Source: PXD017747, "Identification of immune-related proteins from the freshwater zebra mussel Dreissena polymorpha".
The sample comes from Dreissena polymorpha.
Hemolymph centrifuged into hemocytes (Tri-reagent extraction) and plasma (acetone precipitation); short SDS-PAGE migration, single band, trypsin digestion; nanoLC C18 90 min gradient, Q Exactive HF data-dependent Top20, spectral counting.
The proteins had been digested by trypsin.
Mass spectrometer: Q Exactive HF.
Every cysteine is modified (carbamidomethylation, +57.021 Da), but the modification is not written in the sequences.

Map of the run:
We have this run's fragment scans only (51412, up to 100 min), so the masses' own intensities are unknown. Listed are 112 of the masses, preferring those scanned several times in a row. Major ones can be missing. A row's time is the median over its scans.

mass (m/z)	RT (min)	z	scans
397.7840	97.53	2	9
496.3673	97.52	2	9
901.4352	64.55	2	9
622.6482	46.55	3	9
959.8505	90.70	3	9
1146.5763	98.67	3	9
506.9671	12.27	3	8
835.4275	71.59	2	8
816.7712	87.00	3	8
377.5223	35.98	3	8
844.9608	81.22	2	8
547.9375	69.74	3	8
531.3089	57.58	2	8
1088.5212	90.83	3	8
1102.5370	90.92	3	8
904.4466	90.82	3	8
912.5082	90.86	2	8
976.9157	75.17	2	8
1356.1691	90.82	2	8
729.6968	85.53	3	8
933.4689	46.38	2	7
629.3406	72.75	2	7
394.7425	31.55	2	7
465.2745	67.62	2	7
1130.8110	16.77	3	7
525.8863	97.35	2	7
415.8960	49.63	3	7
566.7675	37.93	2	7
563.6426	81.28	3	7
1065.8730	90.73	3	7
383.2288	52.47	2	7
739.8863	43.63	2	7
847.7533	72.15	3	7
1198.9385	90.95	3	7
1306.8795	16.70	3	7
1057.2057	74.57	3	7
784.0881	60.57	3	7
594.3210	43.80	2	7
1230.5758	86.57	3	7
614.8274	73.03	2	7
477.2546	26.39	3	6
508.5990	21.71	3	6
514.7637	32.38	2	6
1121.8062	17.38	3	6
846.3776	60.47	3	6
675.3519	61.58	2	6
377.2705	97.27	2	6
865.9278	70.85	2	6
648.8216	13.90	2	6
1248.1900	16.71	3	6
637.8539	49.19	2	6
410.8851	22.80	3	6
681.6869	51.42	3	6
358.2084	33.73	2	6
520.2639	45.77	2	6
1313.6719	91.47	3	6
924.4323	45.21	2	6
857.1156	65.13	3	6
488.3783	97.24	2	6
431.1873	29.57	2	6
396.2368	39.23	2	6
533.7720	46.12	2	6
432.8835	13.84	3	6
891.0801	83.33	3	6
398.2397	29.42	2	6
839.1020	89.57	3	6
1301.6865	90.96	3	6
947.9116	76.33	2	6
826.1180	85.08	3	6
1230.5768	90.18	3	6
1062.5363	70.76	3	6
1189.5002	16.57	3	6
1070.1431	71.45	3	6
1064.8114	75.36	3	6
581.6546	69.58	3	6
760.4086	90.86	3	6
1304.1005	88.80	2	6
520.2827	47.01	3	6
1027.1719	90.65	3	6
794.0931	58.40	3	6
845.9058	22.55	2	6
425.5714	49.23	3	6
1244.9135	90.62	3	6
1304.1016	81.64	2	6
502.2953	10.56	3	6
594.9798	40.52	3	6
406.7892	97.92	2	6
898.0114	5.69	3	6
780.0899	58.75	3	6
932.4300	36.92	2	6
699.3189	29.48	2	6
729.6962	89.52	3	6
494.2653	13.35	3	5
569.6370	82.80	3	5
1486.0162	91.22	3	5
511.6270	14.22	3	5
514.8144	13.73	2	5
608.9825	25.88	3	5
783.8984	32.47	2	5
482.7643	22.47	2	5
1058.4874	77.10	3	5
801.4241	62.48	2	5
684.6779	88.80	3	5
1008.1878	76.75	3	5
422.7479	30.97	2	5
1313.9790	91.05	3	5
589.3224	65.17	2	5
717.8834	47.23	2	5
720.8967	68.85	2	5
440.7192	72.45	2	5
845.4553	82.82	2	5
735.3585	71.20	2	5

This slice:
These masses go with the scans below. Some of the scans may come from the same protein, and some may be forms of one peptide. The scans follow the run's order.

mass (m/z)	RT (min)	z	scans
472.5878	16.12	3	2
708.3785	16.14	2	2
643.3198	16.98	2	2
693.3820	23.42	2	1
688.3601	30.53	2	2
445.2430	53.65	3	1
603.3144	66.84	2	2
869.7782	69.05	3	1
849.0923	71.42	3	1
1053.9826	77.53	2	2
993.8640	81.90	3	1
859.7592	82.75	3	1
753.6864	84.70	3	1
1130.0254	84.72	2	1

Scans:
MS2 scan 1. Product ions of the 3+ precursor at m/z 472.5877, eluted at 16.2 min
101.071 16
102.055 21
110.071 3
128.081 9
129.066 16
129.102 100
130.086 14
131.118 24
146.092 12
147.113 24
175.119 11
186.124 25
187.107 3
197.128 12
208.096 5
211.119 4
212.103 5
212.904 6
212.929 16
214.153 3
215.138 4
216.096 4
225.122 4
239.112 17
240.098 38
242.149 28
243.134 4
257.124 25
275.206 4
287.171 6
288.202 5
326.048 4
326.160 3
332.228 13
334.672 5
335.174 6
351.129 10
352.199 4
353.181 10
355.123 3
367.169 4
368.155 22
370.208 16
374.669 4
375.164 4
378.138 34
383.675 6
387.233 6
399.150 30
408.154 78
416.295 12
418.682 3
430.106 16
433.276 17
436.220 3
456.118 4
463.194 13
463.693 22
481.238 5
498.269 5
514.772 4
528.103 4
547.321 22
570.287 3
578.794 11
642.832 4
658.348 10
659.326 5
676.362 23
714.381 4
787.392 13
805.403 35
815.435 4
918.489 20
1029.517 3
Peptide: IQQQLEENTGKK (99%)
Source protein: Coactosin-like protein (DPMN_149713, A0A9D4J1C8)
Identified fragments:
y_1-H2O 129.102
y_7 805.403
b_2 242.149
y_1 147.113
y_6 676.362
y_5 547.321
immonium E 102.055
y_8 918.489
y_4 433.276
immonium Q 101.071
b_3 370.208
y_1-NH3 130.086
y_3 332.228
y_7-H2O 787.392
y_6-H2O 658.348
b_3-NH3 353.181
int. TGK 287.171
b_4-NH3 481.238
b_4 498.269
y_2 275.206
y_9-H2O++ 514.772
b_2-NH3 225.122
b_3-H2O 352.199
y_11-H2O++ 642.832
y_9-NH3 1029.517
a_2 214.153

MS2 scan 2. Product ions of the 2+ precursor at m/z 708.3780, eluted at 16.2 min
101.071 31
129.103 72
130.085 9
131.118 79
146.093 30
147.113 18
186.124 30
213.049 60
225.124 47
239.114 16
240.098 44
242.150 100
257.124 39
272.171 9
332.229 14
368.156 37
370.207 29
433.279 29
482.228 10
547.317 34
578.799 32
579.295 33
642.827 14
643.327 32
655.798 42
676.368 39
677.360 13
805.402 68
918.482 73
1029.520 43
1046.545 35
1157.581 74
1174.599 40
The same neutral mass as scan 1, in a different charge state and at about the same time. Recurring here: scan 1's b_3, y_1, y_3, y_4, y_5, y_6, y_7 and y_8.
Peptide: IQQQLEENTGKK (99%)
Source protein: Coactosin-like protein (DPMN_149713, A0A9D4J1C8)
Identified fragments:
b_2 242.150
y_10-NH3 1157.581
y_8 918.482
y_1-H2O 129.103
y_7 805.402
b_2-NH3 225.124
y_9-NH3 1029.520
y_10 1174.599
int. QQ 257.124
y_6 676.368
y_9 1046.545
y_5 547.317
y_10-NH3++ 579.295
y_10-H2O++ 578.799
y_11-NH3++ 643.327
immonium Q 101.071
int. GK 186.124
y_4 433.279
b_3 370.207
y_1 147.113
y_3 332.229
y_11-H2O++ 642.827
y_1-NH3 130.085

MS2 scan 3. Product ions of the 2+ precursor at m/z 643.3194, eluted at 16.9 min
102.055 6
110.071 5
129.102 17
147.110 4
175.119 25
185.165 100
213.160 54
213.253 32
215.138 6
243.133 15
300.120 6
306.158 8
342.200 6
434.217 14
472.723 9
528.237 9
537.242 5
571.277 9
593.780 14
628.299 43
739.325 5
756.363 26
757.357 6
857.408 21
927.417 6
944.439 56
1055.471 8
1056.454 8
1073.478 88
Peptide: VLESTQGHQMR (99%)
Source protein: Coactosin-like protein (DPMN_149713, A0A9D4J1C8)
Identified fragments:
a_2 185.165
y_9 1073.478
y_8 944.439
b_2 213.160
y_5 628.299
y_6 756.363
y_1 175.119
y_7 857.408
int. LE 243.133
y_3 434.217
y_10++ 593.780
y_4 571.277
y_8++ 472.723
y_9-H2O++ 528.237
y_9-NH3 1056.454
y_9-H2O 1055.471
y_2 306.158
b_3 342.200
y_8-NH3 927.417
int. LE-CO 215.138
immonium E 102.055
y_6-NH3 739.325
immonium H 110.071
y_9++ 537.242

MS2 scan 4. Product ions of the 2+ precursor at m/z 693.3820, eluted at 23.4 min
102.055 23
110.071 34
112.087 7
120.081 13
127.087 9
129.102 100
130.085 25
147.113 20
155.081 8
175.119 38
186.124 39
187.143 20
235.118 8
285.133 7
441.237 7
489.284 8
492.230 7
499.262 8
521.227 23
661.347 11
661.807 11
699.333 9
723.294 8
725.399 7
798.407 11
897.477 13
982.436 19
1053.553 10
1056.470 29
Peptide: GKFGVVHGSIQEK (99%)
Source protein: Coactosin-like protein (DPMN_149713, A0A9D4J1C8)
Identified fragments:
y_1-H2O 129.102
b_2 186.124
immonium H 110.071
y_1-NH3 130.085
immonium E 102.055
y_1 147.113
y_8 897.477
immonium F 120.081
y_7 798.407
y_6 661.347
y_10 1053.553
b_5 489.284
b_7 725.399

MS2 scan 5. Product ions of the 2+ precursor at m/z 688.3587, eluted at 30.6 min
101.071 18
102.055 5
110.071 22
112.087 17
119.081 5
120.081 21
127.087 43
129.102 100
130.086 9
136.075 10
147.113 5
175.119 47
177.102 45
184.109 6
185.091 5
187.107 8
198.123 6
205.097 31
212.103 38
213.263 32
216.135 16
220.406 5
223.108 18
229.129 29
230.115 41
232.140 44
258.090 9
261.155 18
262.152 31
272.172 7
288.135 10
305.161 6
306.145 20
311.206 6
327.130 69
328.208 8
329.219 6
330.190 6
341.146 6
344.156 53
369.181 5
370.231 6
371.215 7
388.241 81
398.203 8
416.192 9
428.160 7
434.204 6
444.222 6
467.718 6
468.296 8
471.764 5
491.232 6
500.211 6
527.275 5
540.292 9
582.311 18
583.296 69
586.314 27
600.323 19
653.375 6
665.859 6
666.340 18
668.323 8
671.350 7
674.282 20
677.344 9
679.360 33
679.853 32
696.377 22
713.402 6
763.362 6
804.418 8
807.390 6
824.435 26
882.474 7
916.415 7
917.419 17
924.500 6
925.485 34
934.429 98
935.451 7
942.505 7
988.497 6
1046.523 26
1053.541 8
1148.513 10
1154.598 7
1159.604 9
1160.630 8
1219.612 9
Peptide: GFTQTQLPDRGR (99%)
Source protein: Coactosin-like protein (DPMN_149713, A0A9D4J1C8)
Identified fragments:
y_3 388.241
y_5-NH3 583.296
y_1 175.119
a_2 177.102
y_2 232.140
y_8-NH3 925.485
precursor-H2O++ 679.360
precursor-NH3++ 679.853
b_2 205.097
y_10++ 586.314
y_7-NH3 824.435
y_6-NH3 696.377
immonium F 120.081
b_3 306.145
y_5 600.323
immonium Q 101.071
y_5-H2O 582.311
immonium R-NH3 112.087
b_3-H2O 288.135
b_4-H2O 416.192
y_9-NH3 1053.541
y_8 942.505
y_3-NH3 371.215
y_10-NH3 1154.598
y_6 713.402
y_8-H2O 924.500
y_3-H2O 370.231
b_4 434.204
y_9-NH3++ 527.275
y_8++ 471.764

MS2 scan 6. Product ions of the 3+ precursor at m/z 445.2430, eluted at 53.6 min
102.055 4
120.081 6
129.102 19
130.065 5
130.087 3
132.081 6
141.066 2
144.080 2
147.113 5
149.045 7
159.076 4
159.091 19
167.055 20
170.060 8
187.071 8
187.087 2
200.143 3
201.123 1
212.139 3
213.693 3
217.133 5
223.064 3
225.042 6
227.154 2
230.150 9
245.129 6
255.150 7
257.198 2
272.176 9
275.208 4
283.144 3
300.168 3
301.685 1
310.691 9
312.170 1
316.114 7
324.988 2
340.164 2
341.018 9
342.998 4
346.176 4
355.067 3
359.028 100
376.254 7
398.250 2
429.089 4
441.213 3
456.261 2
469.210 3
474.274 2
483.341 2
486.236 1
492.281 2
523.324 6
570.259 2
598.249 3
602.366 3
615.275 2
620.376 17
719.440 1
Peptide: WLGEEVPFTKK (99%)
Source protein: Coactosin-like protein (DPMN_149713, A0A9D4J1C8)
Identified fragments:
immonium W 159.091
y_1-H2O 129.102
y_5 620.376
y_5++ 310.691
a_2 272.176
y_3 376.254
int. GEE 316.114
immonium F 120.081
y_4 523.324
y_1 147.113
int. PFT 346.176
immonium E 102.055
y_2 275.208
y_1-NH3 130.087
b_2 300.168
y_5-H2O 602.366
b_5 615.275
y_2-H2O 257.198
y_6 719.440
y_5-H2O++ 301.685
b_4 486.236

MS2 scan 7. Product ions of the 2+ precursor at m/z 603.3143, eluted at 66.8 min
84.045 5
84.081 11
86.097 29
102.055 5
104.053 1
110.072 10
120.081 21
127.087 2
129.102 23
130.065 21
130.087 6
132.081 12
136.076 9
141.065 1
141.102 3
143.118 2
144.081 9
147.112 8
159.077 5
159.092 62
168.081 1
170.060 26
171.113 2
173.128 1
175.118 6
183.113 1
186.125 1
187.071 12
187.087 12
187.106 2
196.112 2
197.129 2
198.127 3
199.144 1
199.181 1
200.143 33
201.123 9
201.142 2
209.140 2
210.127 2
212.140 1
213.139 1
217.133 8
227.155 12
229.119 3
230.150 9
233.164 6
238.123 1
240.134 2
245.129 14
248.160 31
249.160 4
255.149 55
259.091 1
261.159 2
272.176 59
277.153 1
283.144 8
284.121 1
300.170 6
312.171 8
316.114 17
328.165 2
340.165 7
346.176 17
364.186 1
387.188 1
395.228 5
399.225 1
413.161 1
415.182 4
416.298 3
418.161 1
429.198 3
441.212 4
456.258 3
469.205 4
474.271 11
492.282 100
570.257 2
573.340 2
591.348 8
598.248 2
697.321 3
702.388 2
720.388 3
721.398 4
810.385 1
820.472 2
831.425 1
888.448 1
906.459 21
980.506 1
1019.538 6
Relative to scan 6, this peptide measures about 128.09 Da lighter. Recurring here: scan 6's b_2 and y_1. Moved by the same mass: scan 6's y_3 to 248.160 (y_2 here), y_4 to 395.228 (y_3 here), y_5 to 492.282 (y_4 here), y_6 to 591.348 (y_5 here).
Peptide: WLGEEVPFTK (99%)
Source protein: Coactosin-like protein (DPMN_149713, A0A9D4J1C8)
Identified fragments:
y_4 492.282
immonium W 159.092
a_2 272.176
y_2 248.160
immonium L/I 86.097
y_1-H2O 129.102
y_8 906.459
immonium F 120.081
int. PFT 346.176
int. GEE 316.114
int. PF 245.129
int. GE 187.071
immonium K-NH3 84.081
y_4-H2O 474.271
y_2-H2O 230.150
int. EV-CO 201.123
y_5 591.348
y_1 147.112
int. PF-CO 217.133
b_2 300.170
y_9 1019.538
y_1-NH3 130.087
y_3 395.228
immonium E-H2O 84.045
immonium E 102.055
int. GE-CO 159.077
int. GEEV 415.182
y_6 720.388
int. LGEE 429.198
int. EV 229.119
int. PFT-H2O 328.165
int. VP 197.129
int. LG 171.113
int. LG-CO 143.118
y_5-H2O 573.340
int. EE 259.091
y_8-H2O 888.448
y_7-H2O 831.425

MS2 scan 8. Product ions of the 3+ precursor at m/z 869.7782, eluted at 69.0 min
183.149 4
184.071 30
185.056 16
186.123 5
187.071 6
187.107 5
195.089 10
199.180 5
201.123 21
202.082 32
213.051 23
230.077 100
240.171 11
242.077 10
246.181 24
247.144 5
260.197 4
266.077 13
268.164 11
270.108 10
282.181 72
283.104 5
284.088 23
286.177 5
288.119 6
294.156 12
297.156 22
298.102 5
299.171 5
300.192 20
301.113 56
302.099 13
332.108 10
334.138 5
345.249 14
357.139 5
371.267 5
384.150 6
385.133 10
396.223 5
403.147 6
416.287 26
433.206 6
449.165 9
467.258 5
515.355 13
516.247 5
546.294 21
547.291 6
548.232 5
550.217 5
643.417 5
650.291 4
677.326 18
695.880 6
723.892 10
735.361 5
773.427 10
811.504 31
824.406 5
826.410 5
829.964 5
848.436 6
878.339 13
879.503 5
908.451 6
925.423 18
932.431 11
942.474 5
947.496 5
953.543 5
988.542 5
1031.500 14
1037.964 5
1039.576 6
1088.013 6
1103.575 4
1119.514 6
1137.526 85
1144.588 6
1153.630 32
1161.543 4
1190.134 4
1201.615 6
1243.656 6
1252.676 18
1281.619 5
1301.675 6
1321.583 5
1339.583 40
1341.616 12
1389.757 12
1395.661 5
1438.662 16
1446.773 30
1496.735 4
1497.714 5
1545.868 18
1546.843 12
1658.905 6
Peptide: NDATDDAFVIVGHVNNNPAQVAVVK (99%)
Source protein: Coactosin-like protein (DPMN_149713, A0A9D4J1C8)
Identified fragments:
b_2 230.077
b_3 301.113
y_11 1153.630
a_2 202.082
y_8 811.504
y_14 1446.773
y_4 416.287
y_2 246.181
b_3-NH3 284.088
b_2-NH3 213.051
int. PAQ 297.156
y_15 1545.868
y_3 345.249
int. DDA 302.099
y_5 515.355
int. VGH 294.156
y_13 1389.757
y_14++ 723.892
b_4-NH3 385.133
y_15++ 773.427
int. DAT-H2O 270.108
int. GH 195.089
int. TDD 332.108
int. DDAF 449.165
int. DAT 288.119
int. DAFV 433.206
b_21-NH3++ 1088.013
int. DATD 403.147
y_10 1039.576
y_16 1658.905
int. DA 187.071
b_4-H2O 384.150
b_3-H2O 283.104
int. PAQV 396.223
y_19++ 988.542
y_6 643.417
y_17++ 879.503
y_16++ 829.964
int. PAQVA 467.258
int. AQV 299.171
b_20-H2O++ 1037.964
int. DAF 334.138
int. FV 247.144
y_21++ 1103.575
b_11 1161.543
Probable co-eluting peptide: LSVVSDPDTFMGNDIK/2 at m/z 869.42, with b_2 201.123, y_2 260.197, b_3 300.192, y_6 677.326, y_10 1137.526, y_12 1339.583

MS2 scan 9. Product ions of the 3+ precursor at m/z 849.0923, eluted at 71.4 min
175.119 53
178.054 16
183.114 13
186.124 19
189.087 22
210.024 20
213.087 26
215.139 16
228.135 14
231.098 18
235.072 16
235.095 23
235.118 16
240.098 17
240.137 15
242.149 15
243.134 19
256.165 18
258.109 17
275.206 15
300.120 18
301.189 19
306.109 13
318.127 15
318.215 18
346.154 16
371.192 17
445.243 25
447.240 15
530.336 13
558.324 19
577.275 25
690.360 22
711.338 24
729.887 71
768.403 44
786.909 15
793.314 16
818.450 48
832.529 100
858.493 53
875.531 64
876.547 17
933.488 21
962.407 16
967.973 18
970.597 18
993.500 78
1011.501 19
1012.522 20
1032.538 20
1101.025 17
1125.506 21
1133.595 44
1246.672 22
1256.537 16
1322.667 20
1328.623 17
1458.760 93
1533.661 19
Peptide: AAIEQVTEMNPDLTVDKIECIR (99%)
Source protein: FERM domain-containing protein (DPMN_091496, A0A9D4R008)
Identified fragments:
y_12 1458.760
y_12++ 729.887
y_1 175.119
y_6 818.450
y_9 1133.595
y_4 577.275
y_10 1246.672
y_5 690.360
y_7 933.488
y_8 1032.538
b_3 256.165
int. IEQ 371.192
y_13++ 786.909

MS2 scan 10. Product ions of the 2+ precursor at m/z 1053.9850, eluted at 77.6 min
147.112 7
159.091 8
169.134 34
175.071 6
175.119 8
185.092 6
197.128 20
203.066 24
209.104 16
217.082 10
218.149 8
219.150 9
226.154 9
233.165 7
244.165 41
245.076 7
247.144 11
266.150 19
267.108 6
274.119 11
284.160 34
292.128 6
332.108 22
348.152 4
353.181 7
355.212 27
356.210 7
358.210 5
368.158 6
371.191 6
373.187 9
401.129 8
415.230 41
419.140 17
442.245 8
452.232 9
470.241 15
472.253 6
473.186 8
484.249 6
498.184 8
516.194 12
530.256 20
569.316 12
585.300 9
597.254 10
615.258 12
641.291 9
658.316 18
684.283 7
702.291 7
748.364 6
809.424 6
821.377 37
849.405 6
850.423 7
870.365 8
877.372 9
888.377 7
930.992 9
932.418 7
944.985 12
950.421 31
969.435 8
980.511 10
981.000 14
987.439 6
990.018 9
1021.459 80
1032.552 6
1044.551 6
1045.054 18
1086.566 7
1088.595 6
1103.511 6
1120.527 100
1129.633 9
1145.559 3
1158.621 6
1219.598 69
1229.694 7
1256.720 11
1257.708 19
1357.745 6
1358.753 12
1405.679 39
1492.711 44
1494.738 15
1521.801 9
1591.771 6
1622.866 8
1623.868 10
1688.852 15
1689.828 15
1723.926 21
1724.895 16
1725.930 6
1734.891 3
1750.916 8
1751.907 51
Peptide: SDESPVSWVVAEYQDGNPK (99%)
Source protein: Coactosin-like protein (DPMN_149713, A0A9D4J1C8)
Identified fragments:
y_10 1120.527
y_9 1021.459
y_11 1219.598
y_13 1492.711
y_4 415.230
y_2 244.165
y_12 1405.679
y_7 821.377
int. PV-CO 169.134
int. SPV 284.160
y_8 950.421
b_2 203.066
b_3 332.108
y_5 530.256
int. PV 197.128
int. SPV-H2O 266.150
y_6 658.316
b_4 419.140
y_15 1688.852
int. PVSW 470.241
b_5 516.194
b_6 615.258
int. SW 274.119
int. ES 217.082
b_6-H2O 597.254
y_6-NH3 641.291
y_2-H2O 226.154
int. VSW 373.187
b_8-H2O 870.365
immonium W 159.091
b_4-H2O 401.129
b_9-H2O 969.435
b_5-H2O 498.184
b_8 888.377
y_8-H2O 932.418
b_7 702.291
int. DE 245.076
b_7-H2O 684.283
y_1 147.112
int. SPVS 371.191
int. YQ 292.128
int. SP 185.092
y_10-NH3 1103.511
int. VSWV 472.253
b_9 987.439
y_14 1591.771
a_2 175.071
y_3 358.210
Probable co-eluting peptide: VFLENVIRDAVTYTEHAK/2 at m/z 1053.06, with y_2 218.149, b_2 247.144, y_3 355.212, y_4 484.249, y_5 585.300, y_6 748.364, y_7 849.405, b_12 1357.745

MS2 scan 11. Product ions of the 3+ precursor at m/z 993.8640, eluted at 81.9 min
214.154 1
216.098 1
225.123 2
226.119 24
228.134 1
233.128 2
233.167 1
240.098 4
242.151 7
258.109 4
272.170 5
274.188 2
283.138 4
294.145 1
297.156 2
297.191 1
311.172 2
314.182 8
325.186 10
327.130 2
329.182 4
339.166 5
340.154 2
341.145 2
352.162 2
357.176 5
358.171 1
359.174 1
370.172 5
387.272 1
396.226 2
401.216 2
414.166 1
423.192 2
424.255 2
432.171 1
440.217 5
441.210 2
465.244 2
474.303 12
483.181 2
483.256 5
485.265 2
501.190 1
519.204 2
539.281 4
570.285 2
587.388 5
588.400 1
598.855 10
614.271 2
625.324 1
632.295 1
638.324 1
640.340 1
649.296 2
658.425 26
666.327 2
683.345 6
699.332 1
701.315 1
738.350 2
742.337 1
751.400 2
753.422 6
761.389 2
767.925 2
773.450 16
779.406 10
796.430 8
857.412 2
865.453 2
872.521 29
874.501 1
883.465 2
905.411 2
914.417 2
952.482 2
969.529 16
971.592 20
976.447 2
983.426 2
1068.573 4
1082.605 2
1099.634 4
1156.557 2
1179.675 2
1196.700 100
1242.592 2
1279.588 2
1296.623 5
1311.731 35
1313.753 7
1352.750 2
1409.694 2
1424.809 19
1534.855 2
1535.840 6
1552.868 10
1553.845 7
Peptide: AAK(carb)SGPQISSEGASIQIDPQVVDAISLVR (85%)
Source protein: Coactosin-like protein (DPMN_149713, A0A9D4J1C8)
Identified fragments:
y_11 1196.700
y_12 1311.731
y_8 872.521
y_6 658.425
int. PQ 226.119
y_9 971.592
y_13 1424.809
y_7 773.450
y_4 474.303
b_8-NH3 779.406
y_14 1552.868
int. PQV 325.186
y_11++ 598.855
b_3 314.182
b_8 796.430
int. QI 242.151
y_14-NH3 1535.840
b_7 683.345
int. SGPQ 370.172
y_5 587.388
int. QID 357.176
int. DPQV 440.217
b_14-H2O 1296.623
y_10 1099.634
int. QIS 329.182
int. EGA 258.109
int. GPQ 283.138
int. EGA-H2O 240.098
int. PQVVD 539.281
int. DPQ 341.145
b_12 1156.557
b_4 401.216
b_7-NH3 666.327
int. QIS-H2O 311.172
y_14-H2O 1534.855
b_15-H2O 1409.694
b_9 883.465
b_14-NH3++ 649.296
b_3-NH3 297.156
y_11-NH3 1179.675
y_2 274.188
b_9-H2O 865.453
int. PQVV 424.255
b_5-NH3 441.210
int. GPQI 396.226
y_14-H2O++ 767.925
b_10-H2O 952.482
int. QI-CO 214.154
y_3 387.272
int. GAS 216.098
int. QV 228.134

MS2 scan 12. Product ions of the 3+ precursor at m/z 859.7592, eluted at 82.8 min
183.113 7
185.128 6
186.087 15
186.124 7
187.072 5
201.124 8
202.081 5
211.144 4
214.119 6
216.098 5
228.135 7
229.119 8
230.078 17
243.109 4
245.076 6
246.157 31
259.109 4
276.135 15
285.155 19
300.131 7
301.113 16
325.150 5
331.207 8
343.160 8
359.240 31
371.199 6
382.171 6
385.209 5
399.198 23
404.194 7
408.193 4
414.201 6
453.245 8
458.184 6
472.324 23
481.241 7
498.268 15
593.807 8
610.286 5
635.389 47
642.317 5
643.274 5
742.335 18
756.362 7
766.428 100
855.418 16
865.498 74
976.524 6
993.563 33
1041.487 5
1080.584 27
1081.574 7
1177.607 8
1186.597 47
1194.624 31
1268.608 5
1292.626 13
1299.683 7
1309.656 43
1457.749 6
Peptide: VGQNVEDIADNLDNSQVMYILAR (99%)
Source protein: Coactosin-like protein (DPMN_149713, A0A9D4J1C8)
Identified fragments:
y_6 766.428
y_7 865.498
y_5 635.389
y_11 1309.656
y_8 993.563
y_10 1194.624
y_2 246.157
y_3 359.240
y_9 1080.584
b_4 399.198
y_4 472.324
b_3 285.155
b_7 742.335
int. DN 230.078
int. ADN 301.113
b_8 855.418
b_5 498.268
int. GQ 186.087
y_11-NH3 1292.626
int. NVE 343.160
y_10-NH3 1177.607
int. VE 229.119
int. VE-CO 201.124
int. GQN 300.131
int. NL 228.135
b_5-NH3 481.241
int. NV-CO 186.124
y_8-NH3 976.524
int. ED 245.076
int. IADN 414.201
int. IA 185.128
int. NV 214.119
b_4-NH3 382.171
int. NVE-H2O 325.150
b_6-NH3 610.286
b_12 1268.608
int. SQ 216.098
b_10 1041.487
int. AD 187.072
int. NS 202.081
int. QN 243.109
int. MYI 408.193

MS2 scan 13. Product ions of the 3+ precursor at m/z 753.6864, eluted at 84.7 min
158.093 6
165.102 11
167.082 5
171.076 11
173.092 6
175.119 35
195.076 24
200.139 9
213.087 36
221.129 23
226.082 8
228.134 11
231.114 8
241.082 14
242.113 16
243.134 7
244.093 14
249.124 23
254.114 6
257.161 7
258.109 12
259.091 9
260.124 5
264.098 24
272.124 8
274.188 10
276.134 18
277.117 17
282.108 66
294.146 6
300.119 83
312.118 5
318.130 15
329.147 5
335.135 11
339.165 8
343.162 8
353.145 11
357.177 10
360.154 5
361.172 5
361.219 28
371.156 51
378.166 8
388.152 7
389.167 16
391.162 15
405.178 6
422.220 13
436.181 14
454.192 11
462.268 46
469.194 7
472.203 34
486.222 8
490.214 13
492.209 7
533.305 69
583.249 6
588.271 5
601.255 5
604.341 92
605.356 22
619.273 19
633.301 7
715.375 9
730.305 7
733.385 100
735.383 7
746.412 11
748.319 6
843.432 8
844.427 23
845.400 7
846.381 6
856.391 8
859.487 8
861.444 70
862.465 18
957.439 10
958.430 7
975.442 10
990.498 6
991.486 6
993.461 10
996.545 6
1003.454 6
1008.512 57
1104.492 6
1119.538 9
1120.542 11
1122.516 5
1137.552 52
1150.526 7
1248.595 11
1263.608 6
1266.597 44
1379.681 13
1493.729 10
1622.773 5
Peptide: (ac)-STSATFENLEEFQEAATSVR (99%)
Source protein: Coactosin-like protein (DPMN_149713, A0A9D4J1C8)
Identified fragments:
y_7 733.385
y_6 604.341
b_3-H2O 300.119
y_8 861.444
y_5 533.305
y_9 1008.512
y_10 1137.552
b_4-H2O 371.156
y_4 462.268
y_11 1266.597
b_2-H2O 213.087
y_1 175.119
b_5-H2O 472.203
y_3 361.219
int. TF-CO 221.129
int. TF 249.124
b_6-H2O 619.273
int. FQ 276.134
int. FE 277.117
b_4 389.167
int. TSA-H2O 242.113
int. FEN 391.162
b_3 318.130
int. EE-H2O 241.082
int. EN 244.093
b_5 490.214
y_8-H2O++ 422.220
y_12 1379.681
int. QE 258.109
int. NL 228.134
y_11-H2O 1248.595
y_10-H2O M+1 1120.542
b_9-H2O 975.442
y_2 274.188
b_9 993.461
y_13 1493.729
int. ENL 357.177
y_7-H2O 715.375
int. EE 259.091
int. NL-CO 200.139
y_10-H2O 1119.538
int. TF-H2O 231.114
int. TFE 378.166
y_8-H2O 843.432
int. EN-H2O 226.082
int. ENL-H2O 339.165
int. ENLE 486.222
int. EAA 272.124
int. LE 243.134
int. TFEN 492.209
y_2-NH3 257.161
y_1-NH3 158.093
int. EAA-H2O 254.114
int. AT 173.092
b_7-H2O 748.319
b_10-H2O 1104.492
int. EFQ 405.178
y_9-H2O 990.498
y_9-NH3 991.486
int. TSA 260.124
y_14 1622.773
int. TFE-H2O 360.154
a_4 361.172
int. QEA 329.147
Probable co-eluting peptide: RQQDAQEFFLHLLSELER/3 at m/z 753.72, with b_7 856.391, y_7 859.487, y_8 996.545, b_8 1003.454, b_9 1150.526, b_10 1263.608

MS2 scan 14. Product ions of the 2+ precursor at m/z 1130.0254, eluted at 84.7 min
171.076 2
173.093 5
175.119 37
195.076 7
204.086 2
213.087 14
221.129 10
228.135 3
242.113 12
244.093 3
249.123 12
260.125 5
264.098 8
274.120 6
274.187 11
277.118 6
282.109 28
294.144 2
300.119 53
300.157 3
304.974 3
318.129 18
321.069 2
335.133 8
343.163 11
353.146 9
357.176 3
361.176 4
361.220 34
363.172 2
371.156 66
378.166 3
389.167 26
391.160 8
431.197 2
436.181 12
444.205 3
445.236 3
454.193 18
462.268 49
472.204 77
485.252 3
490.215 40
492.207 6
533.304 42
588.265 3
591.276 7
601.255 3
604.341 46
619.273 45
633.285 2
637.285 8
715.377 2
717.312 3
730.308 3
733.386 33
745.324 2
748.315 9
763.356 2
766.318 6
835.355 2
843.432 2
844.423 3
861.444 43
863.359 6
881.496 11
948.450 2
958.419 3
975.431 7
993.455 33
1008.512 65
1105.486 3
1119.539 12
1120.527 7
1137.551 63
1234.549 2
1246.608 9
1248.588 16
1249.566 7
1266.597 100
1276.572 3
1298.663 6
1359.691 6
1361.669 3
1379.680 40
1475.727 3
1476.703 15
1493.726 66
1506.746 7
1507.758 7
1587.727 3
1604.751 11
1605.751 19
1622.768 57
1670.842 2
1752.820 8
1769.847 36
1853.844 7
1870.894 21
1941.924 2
Same neutral mass as scan 13, at another charge and at about the same time. Shared peaks include that scan's y_7, y_8, y_9, y_10, y_11, y_12, y_13 and y_14.
Peptide: (ac)-STSATFENLEEFQEAATSVR (99%)
Source protein: Coactosin-like protein (DPMN_149713, A0A9D4J1C8)
Identified fragments:
y_11 1266.597
b_5-H2O 472.204
y_13 1493.726
b_4-H2O 371.156
y_9 1008.512
y_10 1137.551
y_14 1622.768
b_3-H2O 300.119
y_4 462.268
y_6 604.341
b_6-H2O 619.273
y_8 861.444
y_5 533.304
y_12 1379.680
b_5 490.215
y_1 175.119
y_15 1769.847
y_3 361.220
b_9 993.455
y_7 733.386
b_4 389.167
y_16 1870.894
y_14-NH3 1605.751
b_3 318.129
y_11-H2O 1248.588
y_13-NH3 1476.703
b_2-H2O 213.087
int. TSA-H2O 242.113
int. TF 249.123
y_10-H2O 1119.539
y_14-H2O 1604.751
y_2 274.187
int. TF-CO 221.129
b_7-H2O 748.315
y_15-NH3 1752.820
int. FEN 391.160
b_6 637.285
y_11-NH3 1249.566
y_10-NH3 1120.527
y_16-NH3 1853.844
int. FE 277.118
int. TFEN 492.207
int. TSA 260.125
int. AT 173.093
y_12-H2O 1361.669
int. TFE 378.166
y_13-H2O 1475.727
int. NL 228.135
y_8-NH3 844.423
int. EN 244.093
int. ENL 357.176
y_4-NH3 445.236
y_8-H2O 843.432
y_7-H2O 715.377
y_17 1941.924

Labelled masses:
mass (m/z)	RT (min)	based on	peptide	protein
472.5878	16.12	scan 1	IQQQLEENTGKK	Coactosin-like protein (A0A9D4J1C8)
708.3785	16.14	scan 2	IQQQLEENTGKK	Coactosin-like protein (A0A9D4J1C8)
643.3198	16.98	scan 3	VLESTQGHQMR	Coactosin-like protein (A0A9D4J1C8)
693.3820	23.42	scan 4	GKFGVVHGSIQEK	Coactosin-like protein (A0A9D4J1C8)
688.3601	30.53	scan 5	GFTQTQLPDRGR	Coactosin-like protein (A0A9D4J1C8)
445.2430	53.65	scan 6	WLGEEVPFTKK	Coactosin-like protein (A0A9D4J1C8)
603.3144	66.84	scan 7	WLGEEVPFTK	Coactosin-like protein (A0A9D4J1C8)
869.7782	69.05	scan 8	NDATDDAFVIVGHVNNNPAQVAVVK	Coactosin-like protein (A0A9D4J1C8)
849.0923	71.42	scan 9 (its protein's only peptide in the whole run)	AAIEQVTEMNPDLTVDKIECIR	FERM domain-containing protein (A0A9D4R008) (rests on one peptide)
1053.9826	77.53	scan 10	SDESPVSWVVAEYQDGNPK	Coactosin-like protein (A0A9D4J1C8)
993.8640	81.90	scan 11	AAK(carb)SGPQISSEGASIQIDPQVVDAISLVR	Coactosin-like protein (A0A9D4J1C8)
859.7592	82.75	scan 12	VGQNVEDIADNLDNSQVMYILAR	Coactosin-like protein (A0A9D4J1C8)
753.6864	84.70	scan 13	(ac)-STSATFENLEEFQEAATSVR	Coactosin-like protein (A0A9D4J1C8)
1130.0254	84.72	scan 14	(ac)-STSATFENLEEFQEAATSVR	Coactosin-like protein (A0A9D4J1C8)

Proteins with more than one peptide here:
- Scans 1, 2, 3, 4, 5, 6, 7, 8, 10, 11, 12, 13 and 14: 11 peptides of Coactosin-like protein (DPMN_149713, A0A9D4J1C8). These scans cover residues 2-69, 87-110, 131-142 and 145-215 of its 323 residues.